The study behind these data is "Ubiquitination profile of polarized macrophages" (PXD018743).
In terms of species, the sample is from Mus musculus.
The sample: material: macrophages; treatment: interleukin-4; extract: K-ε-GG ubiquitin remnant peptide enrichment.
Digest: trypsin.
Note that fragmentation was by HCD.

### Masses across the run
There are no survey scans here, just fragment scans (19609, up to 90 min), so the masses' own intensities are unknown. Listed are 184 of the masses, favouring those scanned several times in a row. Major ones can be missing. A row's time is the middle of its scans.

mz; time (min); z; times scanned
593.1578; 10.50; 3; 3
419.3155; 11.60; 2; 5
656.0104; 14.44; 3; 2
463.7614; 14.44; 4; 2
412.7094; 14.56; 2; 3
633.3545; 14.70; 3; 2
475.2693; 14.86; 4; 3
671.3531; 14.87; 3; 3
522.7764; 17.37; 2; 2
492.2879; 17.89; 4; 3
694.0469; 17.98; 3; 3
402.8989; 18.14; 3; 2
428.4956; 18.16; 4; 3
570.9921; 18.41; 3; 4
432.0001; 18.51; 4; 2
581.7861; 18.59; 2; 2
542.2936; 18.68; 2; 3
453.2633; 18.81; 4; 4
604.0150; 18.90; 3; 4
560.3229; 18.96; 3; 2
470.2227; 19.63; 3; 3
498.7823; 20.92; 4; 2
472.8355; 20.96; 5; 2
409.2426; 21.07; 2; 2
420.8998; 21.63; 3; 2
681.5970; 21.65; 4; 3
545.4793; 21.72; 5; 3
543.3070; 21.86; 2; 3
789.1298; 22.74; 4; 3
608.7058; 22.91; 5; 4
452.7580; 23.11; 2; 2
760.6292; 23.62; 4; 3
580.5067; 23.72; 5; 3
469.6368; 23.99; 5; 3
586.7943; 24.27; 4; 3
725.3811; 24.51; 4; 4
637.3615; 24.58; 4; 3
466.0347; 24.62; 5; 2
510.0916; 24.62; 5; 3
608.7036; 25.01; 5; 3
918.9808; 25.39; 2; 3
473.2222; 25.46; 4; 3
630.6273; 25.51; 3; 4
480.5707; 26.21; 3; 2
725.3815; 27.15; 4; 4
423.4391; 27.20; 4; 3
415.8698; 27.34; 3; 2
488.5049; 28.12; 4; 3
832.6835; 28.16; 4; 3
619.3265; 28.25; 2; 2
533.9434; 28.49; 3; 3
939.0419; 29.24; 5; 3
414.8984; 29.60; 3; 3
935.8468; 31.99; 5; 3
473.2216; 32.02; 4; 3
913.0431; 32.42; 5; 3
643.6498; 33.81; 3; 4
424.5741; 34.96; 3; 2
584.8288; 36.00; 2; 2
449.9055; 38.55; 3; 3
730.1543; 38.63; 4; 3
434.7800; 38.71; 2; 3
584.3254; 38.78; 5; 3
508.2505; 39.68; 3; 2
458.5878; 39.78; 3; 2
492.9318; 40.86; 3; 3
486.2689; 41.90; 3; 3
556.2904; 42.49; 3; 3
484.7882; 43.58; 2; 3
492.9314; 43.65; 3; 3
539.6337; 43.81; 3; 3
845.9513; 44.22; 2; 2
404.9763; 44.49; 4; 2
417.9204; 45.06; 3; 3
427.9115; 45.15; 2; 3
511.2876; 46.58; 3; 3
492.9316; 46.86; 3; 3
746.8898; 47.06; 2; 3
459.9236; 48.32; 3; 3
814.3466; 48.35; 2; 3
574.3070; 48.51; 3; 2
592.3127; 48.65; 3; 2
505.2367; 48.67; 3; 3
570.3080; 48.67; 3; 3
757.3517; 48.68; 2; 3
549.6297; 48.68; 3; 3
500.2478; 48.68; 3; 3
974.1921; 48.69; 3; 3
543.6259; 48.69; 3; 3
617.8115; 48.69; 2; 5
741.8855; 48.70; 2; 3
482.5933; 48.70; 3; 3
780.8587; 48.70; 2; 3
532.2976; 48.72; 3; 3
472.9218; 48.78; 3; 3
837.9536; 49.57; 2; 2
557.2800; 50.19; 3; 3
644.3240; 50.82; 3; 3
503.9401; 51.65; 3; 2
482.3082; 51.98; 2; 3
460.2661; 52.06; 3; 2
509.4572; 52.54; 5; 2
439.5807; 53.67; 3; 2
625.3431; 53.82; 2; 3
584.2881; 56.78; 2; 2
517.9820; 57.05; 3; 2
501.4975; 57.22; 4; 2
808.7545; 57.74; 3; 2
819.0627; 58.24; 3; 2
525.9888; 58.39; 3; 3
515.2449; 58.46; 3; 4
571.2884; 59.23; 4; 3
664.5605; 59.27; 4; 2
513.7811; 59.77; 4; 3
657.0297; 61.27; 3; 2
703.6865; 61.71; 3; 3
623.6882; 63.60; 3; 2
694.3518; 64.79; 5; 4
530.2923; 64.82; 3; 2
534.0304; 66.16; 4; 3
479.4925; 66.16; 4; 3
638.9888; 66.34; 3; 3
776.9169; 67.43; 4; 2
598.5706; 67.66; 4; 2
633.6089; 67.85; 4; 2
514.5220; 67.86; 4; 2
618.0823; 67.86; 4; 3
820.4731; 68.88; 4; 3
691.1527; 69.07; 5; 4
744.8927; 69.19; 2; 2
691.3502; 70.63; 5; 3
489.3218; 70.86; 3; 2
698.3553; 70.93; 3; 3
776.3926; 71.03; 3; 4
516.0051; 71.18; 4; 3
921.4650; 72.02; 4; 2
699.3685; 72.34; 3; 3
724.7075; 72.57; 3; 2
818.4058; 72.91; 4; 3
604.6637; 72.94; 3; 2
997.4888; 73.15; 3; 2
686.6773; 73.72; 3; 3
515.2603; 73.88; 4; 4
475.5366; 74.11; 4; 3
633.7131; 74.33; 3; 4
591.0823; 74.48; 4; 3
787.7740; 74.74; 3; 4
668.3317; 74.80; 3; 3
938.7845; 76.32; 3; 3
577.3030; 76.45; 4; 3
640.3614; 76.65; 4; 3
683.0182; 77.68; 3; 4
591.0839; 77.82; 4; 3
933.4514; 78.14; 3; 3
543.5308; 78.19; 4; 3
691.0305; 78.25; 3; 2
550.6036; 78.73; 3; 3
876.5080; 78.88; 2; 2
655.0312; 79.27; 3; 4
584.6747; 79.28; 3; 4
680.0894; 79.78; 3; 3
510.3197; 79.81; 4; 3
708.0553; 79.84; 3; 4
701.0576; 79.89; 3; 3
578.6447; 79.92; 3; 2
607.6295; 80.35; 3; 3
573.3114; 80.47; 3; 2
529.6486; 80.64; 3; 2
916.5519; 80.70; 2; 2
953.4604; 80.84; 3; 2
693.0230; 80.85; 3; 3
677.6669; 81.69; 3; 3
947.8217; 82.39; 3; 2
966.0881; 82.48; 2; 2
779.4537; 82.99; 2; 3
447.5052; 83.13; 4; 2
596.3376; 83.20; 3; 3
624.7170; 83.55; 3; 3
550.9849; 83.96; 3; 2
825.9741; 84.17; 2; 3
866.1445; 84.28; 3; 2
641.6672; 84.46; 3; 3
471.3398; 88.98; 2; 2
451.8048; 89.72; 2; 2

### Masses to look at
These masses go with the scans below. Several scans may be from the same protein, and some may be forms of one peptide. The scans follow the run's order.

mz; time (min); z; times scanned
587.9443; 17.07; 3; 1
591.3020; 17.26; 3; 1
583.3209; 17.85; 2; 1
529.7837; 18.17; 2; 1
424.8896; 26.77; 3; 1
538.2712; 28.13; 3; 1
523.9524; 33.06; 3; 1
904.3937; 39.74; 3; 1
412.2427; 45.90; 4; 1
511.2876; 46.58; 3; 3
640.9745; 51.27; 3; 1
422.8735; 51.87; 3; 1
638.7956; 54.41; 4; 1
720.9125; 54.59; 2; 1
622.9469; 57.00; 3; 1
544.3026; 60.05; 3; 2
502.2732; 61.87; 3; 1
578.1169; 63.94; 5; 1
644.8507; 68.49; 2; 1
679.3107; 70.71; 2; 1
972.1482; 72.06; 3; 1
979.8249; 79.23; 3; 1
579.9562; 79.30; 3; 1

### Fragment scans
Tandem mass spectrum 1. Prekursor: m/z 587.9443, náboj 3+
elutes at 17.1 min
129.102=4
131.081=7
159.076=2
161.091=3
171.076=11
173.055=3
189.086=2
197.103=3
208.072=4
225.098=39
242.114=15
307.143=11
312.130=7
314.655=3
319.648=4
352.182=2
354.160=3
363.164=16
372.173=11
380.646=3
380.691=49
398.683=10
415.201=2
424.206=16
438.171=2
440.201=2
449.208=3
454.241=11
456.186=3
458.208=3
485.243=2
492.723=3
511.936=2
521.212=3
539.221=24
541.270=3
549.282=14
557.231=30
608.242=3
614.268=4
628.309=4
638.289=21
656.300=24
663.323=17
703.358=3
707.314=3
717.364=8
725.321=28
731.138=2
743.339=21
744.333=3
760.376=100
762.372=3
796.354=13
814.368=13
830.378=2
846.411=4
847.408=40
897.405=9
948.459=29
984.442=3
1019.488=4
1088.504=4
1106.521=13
Marked peaks:
y2 +C[+57.0215]K: 307.143
y3 +K[+114.0429]: 549.282
y4 +N: 663.323
y5 +P: 760.376
y5^2: 380.691
y6 +S: 847.408
y6^2: 424.206
y7 +T: 948.459
y8 +A: 1019.488
y9 +S: 1106.521
b2 +SH: 225.098
b3 +S: 312.130
b5 +SG: 456.186
b6 +T: 557.231
b7 +V: 656.300
b8 +S: 743.339
b8^2: 372.173
b9 +A: 814.368
b10^2 +T: 458.208
y1-H2O: 129.102
y6-NH3: 830.378
y6-H2O^2: 415.201
y9-H2O: 1088.504
b5-H2O: 438.171
b6-H2O: 539.221
b7-H2O: 638.289
b7-H2O^2: 319.648
b8-H2O: 725.321
b8-H2O^2: 363.164
b9-H2O: 796.354
b9-H2O^2: 398.683
b10-H2O: 897.405
b10-H2O^2: 449.208
b11-H2O: 984.442
b11-H2O^2: 492.723
a2: 197.103
a7: 628.309
GT-CO internal: 131.081
GT internal: 159.076
TS-CO internal: 161.091
TS-H2O internal: 171.076
TS internal: 189.086
PNK[+114.0429] internal: 454.241
SPNK[+114.0429] internal: 541.270
PNK[+114.0429]C[+57.0215] internal: 614.268
Putative IDs:
1) SHSSGTVSATSPNK[+114.0429]C[+57.0215]K	0.99
From: HMG box-containing protein 1 (Hbp1, Q8R316)

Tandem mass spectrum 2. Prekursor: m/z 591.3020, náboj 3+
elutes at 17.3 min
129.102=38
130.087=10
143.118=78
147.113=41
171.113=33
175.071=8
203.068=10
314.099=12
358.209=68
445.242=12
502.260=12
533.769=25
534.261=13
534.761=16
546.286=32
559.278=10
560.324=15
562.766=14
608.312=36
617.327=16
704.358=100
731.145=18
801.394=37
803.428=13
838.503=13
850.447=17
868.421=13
Marked peaks:
y1 +K: 147.113
y3 +PN: 358.209
y4 +S: 445.242
y5 +T: 546.286
y6 +A: 617.327
y7 +S: 704.358
y8 +V: 803.428
y15^2: 801.394
b2 +AV: 171.113
b8: 868.421
y1-H2O: 129.102
y1-NH3: 130.087
y12-H2O^2: 559.278
a2: 143.118
SS internal: 175.071
Putative IDs:
1) AVK[+114.0429]SHSSGTVSATSPNK	0.99
From: HMG box-containing protein 1 (Hbp1, Q8R316)

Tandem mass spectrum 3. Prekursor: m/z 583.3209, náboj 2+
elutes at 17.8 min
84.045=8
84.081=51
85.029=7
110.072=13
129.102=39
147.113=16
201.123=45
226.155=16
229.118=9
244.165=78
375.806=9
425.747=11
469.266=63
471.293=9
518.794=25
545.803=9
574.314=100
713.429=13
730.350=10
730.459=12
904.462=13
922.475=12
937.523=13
Marked peaks:
y1 +K: 147.113
y2 +P: 244.165
y4 +LN: 471.293
y5 +K[+114.0429]: 713.429
y6^2 +H: 425.747
y7 +S: 937.523
y7^2: 469.266
y8^2 +V: 518.794
b2 +EV: 229.118
b7: 922.475
y1-H2O: 129.102
y2-H2O: 226.155
b7-H2O: 904.462
a2: 201.123
parent-H2O^2: 574.314
imm E-H2O: 84.045
imm K-NH3: 84.081
imm H: 110.072
Putative IDs:
1) EVSHK[+114.0429]LNPK	0.99
From: Mitochondrial outer membrane protein SLC25A46 (Slc25a46, Q9CQS4)

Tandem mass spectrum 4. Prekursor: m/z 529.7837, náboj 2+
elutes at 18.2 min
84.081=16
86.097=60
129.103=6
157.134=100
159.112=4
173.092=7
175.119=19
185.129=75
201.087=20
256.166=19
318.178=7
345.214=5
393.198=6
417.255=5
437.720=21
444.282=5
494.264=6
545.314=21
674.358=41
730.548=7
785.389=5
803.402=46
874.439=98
Marked peaks:
y1 +R: 175.119
y2 +K[+114.0429]: 417.255
y3 +Q: 545.314
y4 +E: 674.358
y5 +E: 803.402
y6 +A: 874.439
y6^2: 437.720
y7^2 +L: 494.264
b2 +AL: 185.129
b3 +A: 256.166
y5-H2O: 785.389
y5-H2O^2: 393.198
a2: 157.134
AE-CO internal: 173.092
AE internal: 201.087
imm L/I: 86.097
Putative IDs:
1) ALAEEQK[+114.0429]R	0.99
From: HMG box-containing protein 1 (Hbp1, Q8R316)

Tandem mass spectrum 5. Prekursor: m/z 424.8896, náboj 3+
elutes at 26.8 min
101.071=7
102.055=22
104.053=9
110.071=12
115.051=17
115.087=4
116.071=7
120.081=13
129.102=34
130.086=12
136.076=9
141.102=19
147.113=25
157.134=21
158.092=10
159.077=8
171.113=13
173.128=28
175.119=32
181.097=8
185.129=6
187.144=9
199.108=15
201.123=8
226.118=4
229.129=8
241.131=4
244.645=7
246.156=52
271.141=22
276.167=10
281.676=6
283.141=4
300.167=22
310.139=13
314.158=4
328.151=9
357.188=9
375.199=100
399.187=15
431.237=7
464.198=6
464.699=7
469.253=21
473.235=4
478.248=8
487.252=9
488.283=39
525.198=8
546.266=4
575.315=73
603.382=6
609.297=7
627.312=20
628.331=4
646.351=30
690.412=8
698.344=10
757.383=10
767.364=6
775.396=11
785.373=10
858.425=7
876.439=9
Marked peaks:
y1 +R: 175.119
y2 +A: 246.156
y3 +E: 375.199
y4 +I: 488.283
y4^2: 244.645
y5 +S: 575.315
y6 +A: 646.351
y7 +E: 775.396
y8 +T: 876.439
y9^2 +P: 487.252
b2 +GK[+114.0429]: 300.167
b5 +PTE: 627.312
b5^2: 314.158
b6 +A: 698.344
b7 +S: 785.373
y1-NH3: 158.092
y2-NH3: 229.129
y3-H2O: 357.188
y7-H2O: 757.383
y8-H2O: 858.425
y9-H2O^2: 478.248
b2-NH3: 283.141
b5-H2O: 609.297
b7-H2O: 767.364
AS internal: 159.077
PT-CO internal: 171.113
SI-CO internal: 173.128
PT-H2O internal: 181.097
PT internal: 199.108
SI internal: 201.123
PTE-H2O internal: 310.139
PTE internal: 328.151
PTEA internal: 399.187
imm E: 102.055
Putative IDs:
1) GK[+114.0429]PTEASIEAR	0.99
From: Protein SDA1 homolog (Sdad1, Q80UZ2)

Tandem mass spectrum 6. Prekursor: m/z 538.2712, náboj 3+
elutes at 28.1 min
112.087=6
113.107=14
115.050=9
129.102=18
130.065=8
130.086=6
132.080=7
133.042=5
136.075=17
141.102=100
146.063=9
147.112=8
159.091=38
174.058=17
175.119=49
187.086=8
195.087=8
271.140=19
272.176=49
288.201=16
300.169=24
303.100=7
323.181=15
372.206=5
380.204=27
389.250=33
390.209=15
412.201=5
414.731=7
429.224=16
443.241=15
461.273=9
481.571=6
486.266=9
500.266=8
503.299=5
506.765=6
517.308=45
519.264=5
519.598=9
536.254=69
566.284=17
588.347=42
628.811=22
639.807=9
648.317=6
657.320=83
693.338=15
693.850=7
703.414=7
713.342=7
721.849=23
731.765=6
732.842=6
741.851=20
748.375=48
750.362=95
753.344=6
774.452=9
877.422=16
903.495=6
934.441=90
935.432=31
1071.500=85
Marked peaks:
y1 +R: 175.119
y2 +I: 288.201
y3 +T: 389.250
y4 +Q: 517.308
y5 +A: 588.347
y6 +C[+57.0215]: 748.375
y7 +E: 877.422
y8 +G: 934.441
y9 +H: 1071.500
y9^2: 536.254
y10^2 +K[+114.0429]: 657.320
y11^2 +W: 750.362
b2 +IW: 300.169
y10-H2O^2: 648.317
y11-NH3^2: 741.851
a2: 272.176
HG internal: 195.087
K[+114.0429]H internal: 380.204
WK[+114.0429] internal: 429.224
WK[+114.0429]H internal: 566.284
imm R-NH3: 112.087
imm C(cam): 133.042
imm W: 159.091
Putative IDs:
1) IWK[+114.0429]HGEC[+57.0215]AQTIR	0.99
From: Phospholipase A-2-activating protein (Plaa, P27612)

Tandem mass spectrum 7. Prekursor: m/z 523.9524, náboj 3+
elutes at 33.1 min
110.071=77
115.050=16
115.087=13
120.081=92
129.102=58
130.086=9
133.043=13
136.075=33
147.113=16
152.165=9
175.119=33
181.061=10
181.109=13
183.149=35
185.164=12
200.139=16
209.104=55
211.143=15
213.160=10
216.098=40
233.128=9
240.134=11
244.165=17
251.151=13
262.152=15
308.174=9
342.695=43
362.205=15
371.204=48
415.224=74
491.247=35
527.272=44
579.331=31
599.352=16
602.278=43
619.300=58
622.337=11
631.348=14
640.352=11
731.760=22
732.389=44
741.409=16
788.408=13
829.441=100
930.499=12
Marked peaks:
y1 +K: 147.113
y3 +QS: 362.205
y4 +E: 491.247
y5 +Q: 619.300
y6 +L: 732.389
y7 +P: 829.441
y7^2: 415.224
y8 +T: 930.499
b3 +FK[+114.0429]H: 527.272
b4 +I: 640.352
b5 +T: 741.409
b5^2: 371.204
y1-H2O: 129.102
y1-NH3: 130.086
y5-NH3: 602.278
b4-H2O: 622.337
PL-CO internal: 183.149
PL internal: 211.143
QS internal: 216.098
HI internal: 251.151
imm H: 110.071
imm F: 120.081
Putative IDs:
1) FK[+114.0429]HITPLQEQSK	0.99
From: Peroxisome proliferator-activated receptor gamma (Pparg, P37238)

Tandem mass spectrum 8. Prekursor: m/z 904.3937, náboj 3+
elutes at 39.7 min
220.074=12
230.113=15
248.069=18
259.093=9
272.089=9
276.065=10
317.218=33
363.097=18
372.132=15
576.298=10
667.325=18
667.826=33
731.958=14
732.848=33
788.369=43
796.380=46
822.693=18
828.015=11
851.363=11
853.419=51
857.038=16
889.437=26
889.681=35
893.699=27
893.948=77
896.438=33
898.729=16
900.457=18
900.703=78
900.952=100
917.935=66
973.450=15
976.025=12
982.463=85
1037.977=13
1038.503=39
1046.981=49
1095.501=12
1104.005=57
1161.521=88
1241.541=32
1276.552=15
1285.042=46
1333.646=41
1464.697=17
Marked peaks:
y3 +GLK: 317.218
y6 +GSD: 576.298
y8 +GY: 796.380
y12: 1333.646
y12^2: 667.325
y13 +M: 1464.697
y13^2: 732.848
y15^2 +IQ: 853.419
y16^2 +E: 917.935
y17^2 +E: 982.463
y18^2 +E: 1046.981
y19^2 +N: 1104.005
y20^2 +D: 1161.521
y21^2 +C[+57.0215]: 1241.541
y22^2 +S: 1285.042
y22^3: 857.038
b3 +AAS: 230.113
y14-NH3^2: 788.369
y17-H2O^2: 973.450
y18-H2O^2: 1037.977
y19-NH3^2: 1095.501
y22-NH3^2: 1276.552
b4-H2O: 372.132
parent-NH3^3: 898.729
SC[+57.0215]-CO internal: 220.074
SC[+57.0215] internal: 248.069
EE internal: 259.093
C[+57.0215]D internal: 276.065
SC[+57.0215]D internal: 363.097
Putative IDs:
1) AASC[+57.0215]DNEEEIQMGTHK[+114.0429]GYGSDGLK	0.99
From: HMG box-containing protein 1 (Hbp1, Q8R316)

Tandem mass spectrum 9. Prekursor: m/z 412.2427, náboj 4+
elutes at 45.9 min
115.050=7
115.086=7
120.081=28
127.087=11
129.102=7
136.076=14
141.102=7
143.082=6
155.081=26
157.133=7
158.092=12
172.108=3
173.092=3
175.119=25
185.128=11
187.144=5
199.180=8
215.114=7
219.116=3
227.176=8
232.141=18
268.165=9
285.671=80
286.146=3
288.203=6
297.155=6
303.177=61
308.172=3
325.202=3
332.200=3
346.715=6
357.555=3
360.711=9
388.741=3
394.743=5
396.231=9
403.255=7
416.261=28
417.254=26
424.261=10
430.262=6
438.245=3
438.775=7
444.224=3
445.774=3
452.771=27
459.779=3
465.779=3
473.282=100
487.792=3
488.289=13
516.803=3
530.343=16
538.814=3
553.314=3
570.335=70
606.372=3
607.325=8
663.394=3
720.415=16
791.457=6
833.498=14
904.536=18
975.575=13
Marked peaks:
y1 +R: 175.119
y2 +G: 232.141
y3 +A: 303.177
y4 +L: 416.261
y5 +G: 473.282
y6 +P: 570.335
y6^2: 285.671
b5: 607.325
b6 +L: 720.415
b6^2: 360.711
b7 +L: 833.498
b7^2: 417.254
b8 +A: 904.536
b8^2: 452.771
b9 +A: 975.575
b9^2: 488.289
b10^2 +T: 538.814
y1-NH3: 158.092
y2-NH3: 215.114
y6-NH3: 553.314
b13-H2O^2: 663.394
AA-CO internal: 115.086
PG-CO internal: 127.087
AA internal: 143.082
PG internal: 155.081
LA-CO internal: 157.133
AT internal: 173.092
LA internal: 185.128
LL-CO internal: 199.180
LL internal: 227.176
PGL internal: 268.165
GHL internal: 308.172
Putative IDs:
1) GK[+114.0429]GHLLLAATPGLAGR	0.99
From: Tapasin (Tapbp, Q9R233)

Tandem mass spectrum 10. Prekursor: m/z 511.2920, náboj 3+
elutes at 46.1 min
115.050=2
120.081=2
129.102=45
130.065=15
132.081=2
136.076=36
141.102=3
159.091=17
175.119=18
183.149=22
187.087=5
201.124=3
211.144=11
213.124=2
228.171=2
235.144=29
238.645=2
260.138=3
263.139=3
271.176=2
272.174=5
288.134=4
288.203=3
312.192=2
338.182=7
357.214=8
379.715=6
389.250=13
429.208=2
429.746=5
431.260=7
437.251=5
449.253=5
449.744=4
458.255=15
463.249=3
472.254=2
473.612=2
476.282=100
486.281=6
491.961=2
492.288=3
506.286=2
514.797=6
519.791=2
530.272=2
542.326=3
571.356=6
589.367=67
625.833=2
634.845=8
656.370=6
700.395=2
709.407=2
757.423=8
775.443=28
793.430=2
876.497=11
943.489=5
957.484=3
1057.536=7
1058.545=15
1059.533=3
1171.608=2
Marked peaks:
y1 +R: 175.119
y2 +I: 288.203
y3 +T: 389.250
y4 +S: 476.282
y4^2: 238.645
y5 +L: 589.367
y6 +W: 775.443
y7 +T: 876.497
b2 +KV: 228.171
b3 +E: 357.214
b5 +GK[+114.0429]: 656.370
b6 +T: 757.423
b7^2 +W: 472.254
y2-NH3: 271.176
y5-H2O: 571.356
y6-NH3^2: 379.715
y7-H2O^2: 429.746
b2-NH3: 211.144
b7-H2O^2: 463.249
b8-H2O^2: 519.791
LS internal: 201.124
TW-CO internal: 260.138
TW internal: 288.134
EGK[+114.0429] internal: 429.208
K[+114.0429]TW internal: 530.272
imm W: 159.091
Putative IDs:
1) KVEGK[+114.0429]TWLSTIR	0.99
From: Tapasin (Tapbp, Q9R233)

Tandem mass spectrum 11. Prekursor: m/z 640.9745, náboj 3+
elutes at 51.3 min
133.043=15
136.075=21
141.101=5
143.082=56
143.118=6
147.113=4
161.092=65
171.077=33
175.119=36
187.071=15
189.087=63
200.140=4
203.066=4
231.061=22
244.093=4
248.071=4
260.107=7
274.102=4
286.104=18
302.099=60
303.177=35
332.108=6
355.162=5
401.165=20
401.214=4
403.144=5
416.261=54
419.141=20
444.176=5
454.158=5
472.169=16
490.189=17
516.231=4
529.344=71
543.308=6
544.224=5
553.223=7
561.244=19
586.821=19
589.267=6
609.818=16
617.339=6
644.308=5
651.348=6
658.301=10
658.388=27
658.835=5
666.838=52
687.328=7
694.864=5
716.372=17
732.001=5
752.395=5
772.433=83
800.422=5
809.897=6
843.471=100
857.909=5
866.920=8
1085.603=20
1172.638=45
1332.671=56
Marked peaks:
y1 +R: 175.119
y2 +Q: 303.177
y3 +L: 416.261
y4 +L: 529.344
y5 +E: 658.388
y6 +N: 772.433
y7 +A: 843.471
y8 +K[+114.0429]: 1085.603
y8^2: 543.308
y9 +S: 1172.638
y9^2: 586.821
y10 +C[+57.0215]: 1332.671
y10^2: 666.838
y11^2 +V: 716.372
y14^2 +DDA: 866.920
b2 +ST: 189.087
b4 +DD: 419.141
y14-H2O^2: 857.909
b2-H2O: 171.077
b3-H2O: 286.104
b5-H2O: 472.169
a2: 161.092
DA internal: 187.071
DD-CO internal: 203.066
DD internal: 231.061
NE internal: 244.093
C[+57.0215]S internal: 248.071
VC[+57.0215] internal: 260.107
DDA internal: 302.099
TDD internal: 332.108
DDAV internal: 401.165
SK[+114.0429]A internal: 401.214
TDDA internal: 403.144
C[+57.0215]SK[+114.0429]A internal: 561.244
imm C(cam): 133.043
Putative IDs:
1) STDDAVC[+57.0215]SK[+114.0429]ANELLQR	0.99
From: Nuclear pore complex protein Nup155 (Nup155, Q99P88)

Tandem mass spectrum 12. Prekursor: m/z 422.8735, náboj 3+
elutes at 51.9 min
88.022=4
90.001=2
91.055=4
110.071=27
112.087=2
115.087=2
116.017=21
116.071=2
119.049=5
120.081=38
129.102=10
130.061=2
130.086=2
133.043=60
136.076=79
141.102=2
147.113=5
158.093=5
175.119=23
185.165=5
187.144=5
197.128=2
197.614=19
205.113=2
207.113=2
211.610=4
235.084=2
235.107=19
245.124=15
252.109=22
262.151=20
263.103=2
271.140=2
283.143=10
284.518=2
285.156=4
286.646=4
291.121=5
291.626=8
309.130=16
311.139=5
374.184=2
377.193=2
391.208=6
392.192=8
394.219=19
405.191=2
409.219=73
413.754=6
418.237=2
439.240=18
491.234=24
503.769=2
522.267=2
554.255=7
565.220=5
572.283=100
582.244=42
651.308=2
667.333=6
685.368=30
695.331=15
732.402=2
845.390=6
Marked peaks:
y1 +R: 175.119
y2 +S: 262.151
y3 +F: 409.219
y3^2: 205.113
y4 +Y: 572.283
y4^2: 286.646
y5 +I: 685.368
y6 +C[+57.0215]: 845.390
b2 +HN: 252.109
b3 +G: 309.130
b4^2 +I: 211.610
b5 +C[+57.0215]: 582.244
b5^2: 291.626
b6 +I: 695.331
y1-NH3: 158.093
y2-NH3: 245.124
y3-H2O: 391.208
y3-NH3: 392.192
b2-NH3: 235.084
b3-H2O: 291.121
b4-NH3: 405.191
b5-NH3: 565.220
a6: 667.333
FS-CO internal: 207.113
FS internal: 235.107
YF-CO internal: 283.143
NGI internal: 285.156
YF internal: 311.139
imm H: 110.071
imm R-NH3: 112.087
imm F: 120.081
imm C(cam): 133.043
imm Y: 136.076
Putative IDs:
1) HNGIC[+57.0215]IYFSR	0.99
From: Nuclear pore complex protein Nup155 (Nup155, Q99P88)

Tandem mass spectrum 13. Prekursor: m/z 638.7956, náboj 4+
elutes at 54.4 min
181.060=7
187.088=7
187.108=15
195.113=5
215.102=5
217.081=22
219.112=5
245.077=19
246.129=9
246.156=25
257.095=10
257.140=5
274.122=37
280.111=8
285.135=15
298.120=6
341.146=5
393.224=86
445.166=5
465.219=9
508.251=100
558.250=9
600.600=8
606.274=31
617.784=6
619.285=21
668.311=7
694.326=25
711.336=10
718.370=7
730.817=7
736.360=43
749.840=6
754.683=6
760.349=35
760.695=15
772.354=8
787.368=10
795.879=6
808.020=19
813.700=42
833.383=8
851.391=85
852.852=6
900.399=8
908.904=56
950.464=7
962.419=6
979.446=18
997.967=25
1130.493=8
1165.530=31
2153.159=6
Marked peaks:
y2 +AR: 246.156
y3 +F: 393.224
y4 +D: 508.251
y6 +VE: 736.360
y7 +D: 851.391
y8 +Q: 979.446
y9 +W: 1165.530
y15^2: 997.967
y16^3 +H: 711.336
y17^3 +F: 760.349
y18^3 +C[+57.0215]: 813.700
b2 +LC[+57.0215]: 274.122
b4 +FH: 558.250
b6^2 +K[+114.0429]E: 465.219
b8 +SN: 1130.493
b10^2 +KE: 694.326
b11^2 +W: 787.368
b13^2 +QD: 908.904
b13^3: 606.274
y5-H2O: 619.285
y7-H2O: 833.383
y8-NH3: 962.419
b13-NH3^2: 900.399
a2: 246.129
DV-CO internal: 187.108
DV internal: 215.102
ES internal: 217.081
FA internal: 219.112
ED internal: 245.077
FH-CO internal: 257.140
FH internal: 285.135
C[+57.0215]FH internal: 445.166
Putative IDs:
1) LC[+57.0215]FHK[+114.0429]ESNKEWQDVEDFAR	0.90
2) LC[+57.0215]FHKESNK[+114.0429]EWQDVEDFAR	0.10
From: HMG box-containing protein 1 (Hbp1, Q8R316)

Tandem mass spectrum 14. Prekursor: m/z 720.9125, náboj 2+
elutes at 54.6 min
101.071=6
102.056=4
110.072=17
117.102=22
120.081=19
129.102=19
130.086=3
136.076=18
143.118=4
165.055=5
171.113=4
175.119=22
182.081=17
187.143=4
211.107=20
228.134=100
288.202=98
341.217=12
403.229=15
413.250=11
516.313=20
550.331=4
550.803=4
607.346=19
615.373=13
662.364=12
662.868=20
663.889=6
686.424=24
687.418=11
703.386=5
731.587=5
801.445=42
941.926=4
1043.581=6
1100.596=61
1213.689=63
Marked peaks:
y1 +R: 175.119
y2 +L: 288.202
y3 +D: 403.229
y4 +L: 516.313
y6 +AV: 686.424
y7 +D: 801.445
y8 +K[+114.0429]: 1043.581
y9 +G: 1100.596
y9^2: 550.803
y10 +L: 1213.689
y10^2: 607.346
b2 +VQ: 228.134
b3 +L: 341.217
y11-NH3^2: 662.868
b2-NH3: 211.107
LG-CO internal: 143.118
LG internal: 171.113
LGK[+114.0429] internal: 413.250
imm Q: 101.071
Putative IDs:
1) VQLGK[+114.0429]DAVLDLR	0.99
From: Tapasin (Tapbp, Q9R233)

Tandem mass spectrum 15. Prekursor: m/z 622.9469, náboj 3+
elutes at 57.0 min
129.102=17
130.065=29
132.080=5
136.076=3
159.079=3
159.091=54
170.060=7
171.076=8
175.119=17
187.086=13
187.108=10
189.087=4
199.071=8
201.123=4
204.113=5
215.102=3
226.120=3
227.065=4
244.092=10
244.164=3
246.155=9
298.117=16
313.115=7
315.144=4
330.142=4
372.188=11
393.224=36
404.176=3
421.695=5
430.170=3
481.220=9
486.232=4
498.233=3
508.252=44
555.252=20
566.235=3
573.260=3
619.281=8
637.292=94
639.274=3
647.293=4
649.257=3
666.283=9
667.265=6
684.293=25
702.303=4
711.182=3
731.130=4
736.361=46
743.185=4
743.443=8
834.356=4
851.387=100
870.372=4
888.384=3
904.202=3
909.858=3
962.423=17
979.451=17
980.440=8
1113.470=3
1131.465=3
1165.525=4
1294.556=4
Relative to scan 13, this peptide measures about 685.33 Da lighter. Shared peaks include that scan's y2, y3, y4, y6, y7, y8 and y9. Shifted by that mass, divided by the ion's charge: that scan's b13^2 to 566.235 (b8^2 here).
Marked peaks:
y1 +R: 175.119
y2 +A: 246.155
y3 +F: 393.224
y4 +D: 508.252
y5 +E: 637.292
y6 +V: 736.361
y7 +D: 851.387
y8 +Q: 979.451
y9 +W: 1165.525
y10 +E: 1294.556
b4: 573.260
b5 +E: 702.303
b6 +W: 888.384
b8 +QD: 1131.465
b8^2: 566.235
y5-H2O: 619.281
y7-NH3: 834.356
y8-NH3: 962.423
y8-H2O^2: 481.220
y10-NH3^2: 639.274
b2-H2O: 199.071
b3-H2O: 313.115
b4-H2O: 555.252
b5-H2O: 684.293
b6-H2O: 870.372
a2: 189.087
DV-CO internal: 187.108
DV internal: 215.102
QD internal: 244.092
WQ internal: 315.144
K[+114.0429]E internal: 372.188
WQD internal: 430.170
NK[+114.0429]E internal: 486.232
imm W: 159.091
Putative IDs:
1) ESNK[+114.0429]EWQDVEDFAR	0.99
From: HMG box-containing protein 1 (Hbp1, Q8R316)

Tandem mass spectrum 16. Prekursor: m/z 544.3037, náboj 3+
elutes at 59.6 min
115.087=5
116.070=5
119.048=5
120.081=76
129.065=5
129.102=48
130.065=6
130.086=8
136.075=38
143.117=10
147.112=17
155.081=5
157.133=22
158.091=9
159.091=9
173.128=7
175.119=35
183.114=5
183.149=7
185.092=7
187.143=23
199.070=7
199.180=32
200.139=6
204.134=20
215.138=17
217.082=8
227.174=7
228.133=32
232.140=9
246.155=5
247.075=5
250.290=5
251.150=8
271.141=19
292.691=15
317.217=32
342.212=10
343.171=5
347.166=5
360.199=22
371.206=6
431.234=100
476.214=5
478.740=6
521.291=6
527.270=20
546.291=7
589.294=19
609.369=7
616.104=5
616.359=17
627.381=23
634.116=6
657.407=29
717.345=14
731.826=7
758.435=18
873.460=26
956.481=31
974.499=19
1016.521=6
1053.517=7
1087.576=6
Marked peaks:
y1 +R: 175.119
y2 +A: 246.155
y3 +N: 360.199
y4 +A: 431.234
y6 +IL: 657.407
b2 +VK[+114.0429]: 342.212
b5 +TLA: 627.381
b6 +M: 758.435
b7 +D: 873.460
b8 +T: 974.499
b9 +I: 1087.576
y1-NH3: 158.091
y3-NH3: 343.171
b5-H2O: 609.369
b6-NH3^2: 371.206
b8-H2O: 956.481
b8-H2O^2: 478.740
Putative IDs:
1) VK[+114.0429]TLAMDTILANAR	0.99
From: Glucosamine-6-phosphate deaminase 1 (Gnpda1, O88958)

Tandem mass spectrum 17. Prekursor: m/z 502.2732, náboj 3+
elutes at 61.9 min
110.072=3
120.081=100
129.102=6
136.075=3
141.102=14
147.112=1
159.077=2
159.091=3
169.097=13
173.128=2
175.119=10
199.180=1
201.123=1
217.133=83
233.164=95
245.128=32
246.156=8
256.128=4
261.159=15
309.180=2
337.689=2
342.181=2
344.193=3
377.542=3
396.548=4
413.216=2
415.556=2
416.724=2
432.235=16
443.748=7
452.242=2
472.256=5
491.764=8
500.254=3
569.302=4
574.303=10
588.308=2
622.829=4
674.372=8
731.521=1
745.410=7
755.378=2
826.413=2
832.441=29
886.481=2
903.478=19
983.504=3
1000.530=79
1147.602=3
Marked peaks:
y1 +R: 175.119
y2 +A: 246.156
y3 +W: 432.235
y4 +K[+114.0429]: 674.372
y4^2: 337.689
y5 +A: 745.410
y6 +S: 832.441
y6^2: 416.724
y7 +A: 903.478
y7^2: 452.242
y8 +P: 1000.530
y9 +F: 1147.602
y9^2: 574.303
y10^2 +P: 622.829
y10^3: 415.556
b2 +FI: 261.159
y8-NH3: 983.504
y8-H2O^2: 491.764
a2: 233.164
PA-CO internal: 141.102
AS internal: 159.077
PA internal: 169.097
PF-CO internal: 217.133
PF internal: 245.128
PAS internal: 256.128
PFP internal: 342.181
PFPA internal: 413.216
PASAK[+114.0429] internal: 569.302
PASAK[+114.0429]W internal: 755.378
imm F: 120.081
imm W: 159.091
Putative IDs:
1) FIPFPASAK[+114.0429]WAR	0.99
From: Tapasin (Tapbp, Q9R233)

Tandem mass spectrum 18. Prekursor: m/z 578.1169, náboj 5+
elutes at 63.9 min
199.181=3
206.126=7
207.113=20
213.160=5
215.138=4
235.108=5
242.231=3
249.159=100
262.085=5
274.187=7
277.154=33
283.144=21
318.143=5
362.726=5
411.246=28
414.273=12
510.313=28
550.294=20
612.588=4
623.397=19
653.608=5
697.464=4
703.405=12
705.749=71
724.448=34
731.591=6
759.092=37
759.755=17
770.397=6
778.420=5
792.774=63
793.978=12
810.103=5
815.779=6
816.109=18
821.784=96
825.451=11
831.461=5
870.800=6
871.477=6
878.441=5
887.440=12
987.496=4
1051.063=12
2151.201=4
Marked peaks:
y2 +VR: 274.187
y3 +H: 411.246
y3^2: 206.126
y4 +V: 510.313
y5 +L: 623.397
y6 +T: 724.448
y6^2: 362.726
y14^2: 793.978
y18^3: 705.749
y19^3 +C[+57.0215]: 759.092
y20^3 +T: 792.774
y21^3 +S: 821.784
y22^3 +F: 870.800
b2 +LY: 277.154
a2: 249.159
FS-CO internal: 207.113
LV internal: 213.160
TL internal: 215.138
FS internal: 235.108
TC[+57.0215] internal: 262.085
Putative IDs:
1) LYFSTC[+57.0215]PFRQPLARPNTLTLVHVR	0.90
From: Nuclear pore complex protein Nup155 (Nup155, Q99P88)

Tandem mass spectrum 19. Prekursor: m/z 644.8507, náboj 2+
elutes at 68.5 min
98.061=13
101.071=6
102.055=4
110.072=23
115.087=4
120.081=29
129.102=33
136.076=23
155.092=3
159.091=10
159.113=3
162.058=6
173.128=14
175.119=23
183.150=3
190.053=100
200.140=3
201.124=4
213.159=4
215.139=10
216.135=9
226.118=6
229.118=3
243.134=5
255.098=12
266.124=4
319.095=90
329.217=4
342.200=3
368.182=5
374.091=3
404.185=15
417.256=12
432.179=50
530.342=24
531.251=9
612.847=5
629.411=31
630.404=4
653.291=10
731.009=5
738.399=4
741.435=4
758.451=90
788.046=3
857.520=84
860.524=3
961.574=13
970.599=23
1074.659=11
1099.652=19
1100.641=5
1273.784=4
Marked peaks:
y1 +R: 175.119
y2 +K[+114.0429]: 417.256
y3 +L: 530.342
y4 +V: 629.411
y5 +E: 758.451
y6 +V: 857.520
y7 +L: 970.599
y8 +E: 1099.652
b1 +[+42.0106]-M[+15.9949]: 190.053
b2 +E: 319.095
b3 +L: 432.179
b4 +V: 531.251
y5-NH3: 741.435
b2-CH4SO: 255.098
b3-CH4SO: 368.182
a1: 162.058
a3: 404.185
parent-CH4SO^2: 612.847
VE-CO internal: 201.124
LV internal: 213.159
EL-CO internal: 215.139
VE internal: 229.118
EL internal: 243.134
ELV internal: 342.200
imm E: 102.055
Putative IDs:
1) [+42.0106]-M[+15.9949]ELVEVLK[+114.0429]R	0.99
From: NADH dehydrogenase [ubiquinone] 1 alpha subcomplex subunit 12 (Ndufa12, Q7TMF3)

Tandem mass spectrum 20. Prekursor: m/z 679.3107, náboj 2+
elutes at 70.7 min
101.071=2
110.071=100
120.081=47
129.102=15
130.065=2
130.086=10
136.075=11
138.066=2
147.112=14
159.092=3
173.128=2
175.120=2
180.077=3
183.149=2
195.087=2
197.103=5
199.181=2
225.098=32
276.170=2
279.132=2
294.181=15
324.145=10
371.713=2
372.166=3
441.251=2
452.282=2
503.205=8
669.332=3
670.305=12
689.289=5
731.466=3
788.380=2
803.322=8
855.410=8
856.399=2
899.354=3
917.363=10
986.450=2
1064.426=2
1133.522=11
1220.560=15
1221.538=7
Marked peaks:
y1 +K: 147.112
y2 +F: 294.181
y3 +F: 441.251
y5 +NN: 669.332
y6 +W: 855.410
y7 +M: 986.450
y8 +F: 1133.522
y9 +S: 1220.560
b2 +HS: 225.098
b3 +F: 372.166
b4 +M: 503.205
b5 +W: 689.289
b6 +N: 803.322
b7 +N: 917.363
b8 +F: 1064.426
y1-H2O: 129.102
y1-NH3: 130.086
y2-H2O: 276.170
b7-H2O: 899.354
a2: 197.103
parent-H2O^2: 670.305
imm H: 110.071
imm F: 120.081
imm W: 159.092
Putative IDs:
1) HSFMWNNFFK	0.99
From: Glucosamine-6-phosphate deaminase 1 (Gnpda1, O88958)

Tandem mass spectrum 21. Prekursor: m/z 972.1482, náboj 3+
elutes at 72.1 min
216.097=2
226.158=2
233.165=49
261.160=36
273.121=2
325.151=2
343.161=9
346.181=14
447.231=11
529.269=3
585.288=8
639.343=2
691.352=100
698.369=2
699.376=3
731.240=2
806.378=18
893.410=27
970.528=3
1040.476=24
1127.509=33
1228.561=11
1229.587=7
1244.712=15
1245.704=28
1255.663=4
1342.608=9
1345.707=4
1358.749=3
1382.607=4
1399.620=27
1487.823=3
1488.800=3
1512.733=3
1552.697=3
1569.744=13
Marked peaks:
y4: 346.181
y5 +T: 447.231
y7 +PF: 691.352
y8 +D: 806.378
y9 +S: 893.410
y10 +F: 1040.476
y11 +S: 1127.509
y12 +T: 1228.561
y13 +N: 1342.608
y14 +G: 1399.620
y16 +GL: 1569.744
b2 +FI: 261.160
b11: 1345.707
y14-NH3: 1382.607
y16-NH3: 1552.697
a2: 233.165
NT internal: 216.097
GNT internal: 273.121
IDN internal: 343.161
TK[+114.0429]GQ internal: 529.269
Putative IDs:
1) FIIDNTK[+114.0429]GQTLGLGNTSFSDPFTGGGR	0.99
From: Phospholipase A-2-activating protein (Plaa, P27612)

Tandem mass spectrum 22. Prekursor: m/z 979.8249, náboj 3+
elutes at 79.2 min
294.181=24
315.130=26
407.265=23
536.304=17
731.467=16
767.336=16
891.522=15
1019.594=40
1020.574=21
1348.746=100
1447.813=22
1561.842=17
Marked peaks:
y2 +FK: 294.181
y3 +L: 407.265
y4 +E: 536.304
y7 +ELL: 891.522
y10 +SK[+114.0429]Q: 1348.746
y11 +V: 1447.813
b3 +NAE: 315.130
b7-NH3: 767.336
Putative IDs:
1) NAENQQVNNDSYLVSK[+114.0429]QELLELFK	0.90
From: Large subunit GTPase 1 homolog (Lsg1, Q3UM18)

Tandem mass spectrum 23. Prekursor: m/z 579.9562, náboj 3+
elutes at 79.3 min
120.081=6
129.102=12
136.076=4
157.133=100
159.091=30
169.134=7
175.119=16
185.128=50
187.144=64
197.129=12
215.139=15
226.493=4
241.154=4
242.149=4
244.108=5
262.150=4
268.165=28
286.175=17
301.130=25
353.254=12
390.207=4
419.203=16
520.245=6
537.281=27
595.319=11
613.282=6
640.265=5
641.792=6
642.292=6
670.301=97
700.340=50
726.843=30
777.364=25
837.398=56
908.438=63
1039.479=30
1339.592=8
Marked peaks:
y1 +R: 175.119
y2 +S: 262.150
y3 +Q: 390.207
y4 +F: 537.281
y5 +Y: 700.340
y6 +H: 837.398
y6^2: 419.203
y7 +A: 908.438
y8 +M: 1039.479
y8^2: 520.245
y9^2 +W: 613.282
y10^2 +G: 641.792
y11 +G: 1339.592
y11^2: 670.301
y12^2 +L: 726.843
y13^2 +T: 777.364
b2 +AL: 185.128
b3 +T: 286.175
b3-H2O: 268.165
a2: 157.133
LT-CO internal: 187.144
LT-H2O internal: 197.129
LT internal: 215.139
GW internal: 244.108
HY internal: 301.130
imm F: 120.081
imm Y: 136.076
imm W: 159.091
y10^2 M+1: 642.292
Putative IDs:
1) ALTLGGWMAHYFQSR	0.99
From: Histone-lysine N-methyltransferase KMT5C (Kmt5c, Q6Q783)

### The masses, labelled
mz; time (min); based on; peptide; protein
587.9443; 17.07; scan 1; SHSSGTVSATSPNK[+114.0429]C[+57.0215]K; Hbp1
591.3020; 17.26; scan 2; AVK[+114.0429]SHSSGTVSATSPNK; Hbp1
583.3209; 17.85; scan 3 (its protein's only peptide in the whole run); EVSHK[+114.0429]LNPK; Slc25a46 (rests on one peptide)
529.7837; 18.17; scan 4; ALAEEQK[+114.0429]R; Hbp1
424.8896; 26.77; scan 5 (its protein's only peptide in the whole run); GK[+114.0429]PTEASIEAR; Sdad1 (rests on one peptide)
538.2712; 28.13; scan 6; IWK[+114.0429]HGEC[+57.0215]AQTIR; Plaa
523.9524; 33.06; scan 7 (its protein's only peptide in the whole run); FK[+114.0429]HITPLQEQSK; Pparg (rests on one peptide)
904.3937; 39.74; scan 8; AASC[+57.0215]DNEEEIQMGTHK[+114.0429]GYGSDGLK; Hbp1
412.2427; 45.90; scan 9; GK[+114.0429]GHLLLAATPGLAGR; Tapbp
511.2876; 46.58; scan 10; KVEGK[+114.0429]TWLSTIR; Tapbp
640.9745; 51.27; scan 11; STDDAVC[+57.0215]SK[+114.0429]ANELLQR; Nup155
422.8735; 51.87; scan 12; HNGIC[+57.0215]IYFSR; Nup155
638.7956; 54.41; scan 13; LC[+57.0215]FHK[+114.0429]ESNKEWQDVEDFAR (site uncertain); Hbp1
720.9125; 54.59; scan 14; VQLGK[+114.0429]DAVLDLR; Tapbp
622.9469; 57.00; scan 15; ESNK[+114.0429]EWQDVEDFAR; Hbp1
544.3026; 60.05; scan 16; VK[+114.0429]TLAMDTILANAR; Gnpda1
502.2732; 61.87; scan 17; FIPFPASAK[+114.0429]WAR; Tapbp
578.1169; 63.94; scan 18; LYFSTC[+57.0215]PFRQPLARPNTLTLVHVR; Nup155
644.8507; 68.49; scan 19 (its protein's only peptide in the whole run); [+42.0106]-M[+15.9949]ELVEVLK[+114.0429]R; Ndufa12 (rests on one peptide)
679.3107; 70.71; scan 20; HSFMWNNFFK; Gnpda1
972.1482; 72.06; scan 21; FIIDNTK[+114.0429]GQTLGLGNTSFSDPFTGGGR; Plaa
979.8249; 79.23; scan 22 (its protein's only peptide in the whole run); NAENQQVNNDSYLVSK[+114.0429]QELLELFK; Lsg1 (rests on one peptide)
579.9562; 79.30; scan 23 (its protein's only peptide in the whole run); ALTLGGWMAHYFQSR; Kmt5c (rests on one peptide)

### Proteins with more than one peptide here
- Scans 1, 2, 4, 8, 13 and 15: 6 peptides of HMG box-containing protein 1 (Hbp1, Q8R316). These scans cover residues 221-263, 419-437 and 491-498 of its 516 residues.
- Scans 6 and 21: 2 peptides of Phospholipase A-2-activating protein (Plaa, P27612). These scans cover residues 257-268 and 450-476 of its 794 residues.
- Scans 9, 10, 14 and 17: 4 peptides of Tapasin (Tapbp, Q9R233). These scans cover residues 99-110, 173-184, 215-230 and 345-356 of its 465 residues.
- Scans 11, 12 and 18: 3 peptides of Nuclear pore complex protein Nup155 (Nup155, Q99P88). These scans cover residues 368-391, 663-672 and 868-883 of its 1391 residues.
- Scans 16 and 20: 2 peptides of Glucosamine-6-phosphate deaminase 1 (Gnpda1, O88958). These scans cover residues 86-95 and 159-172 of its 289 residues.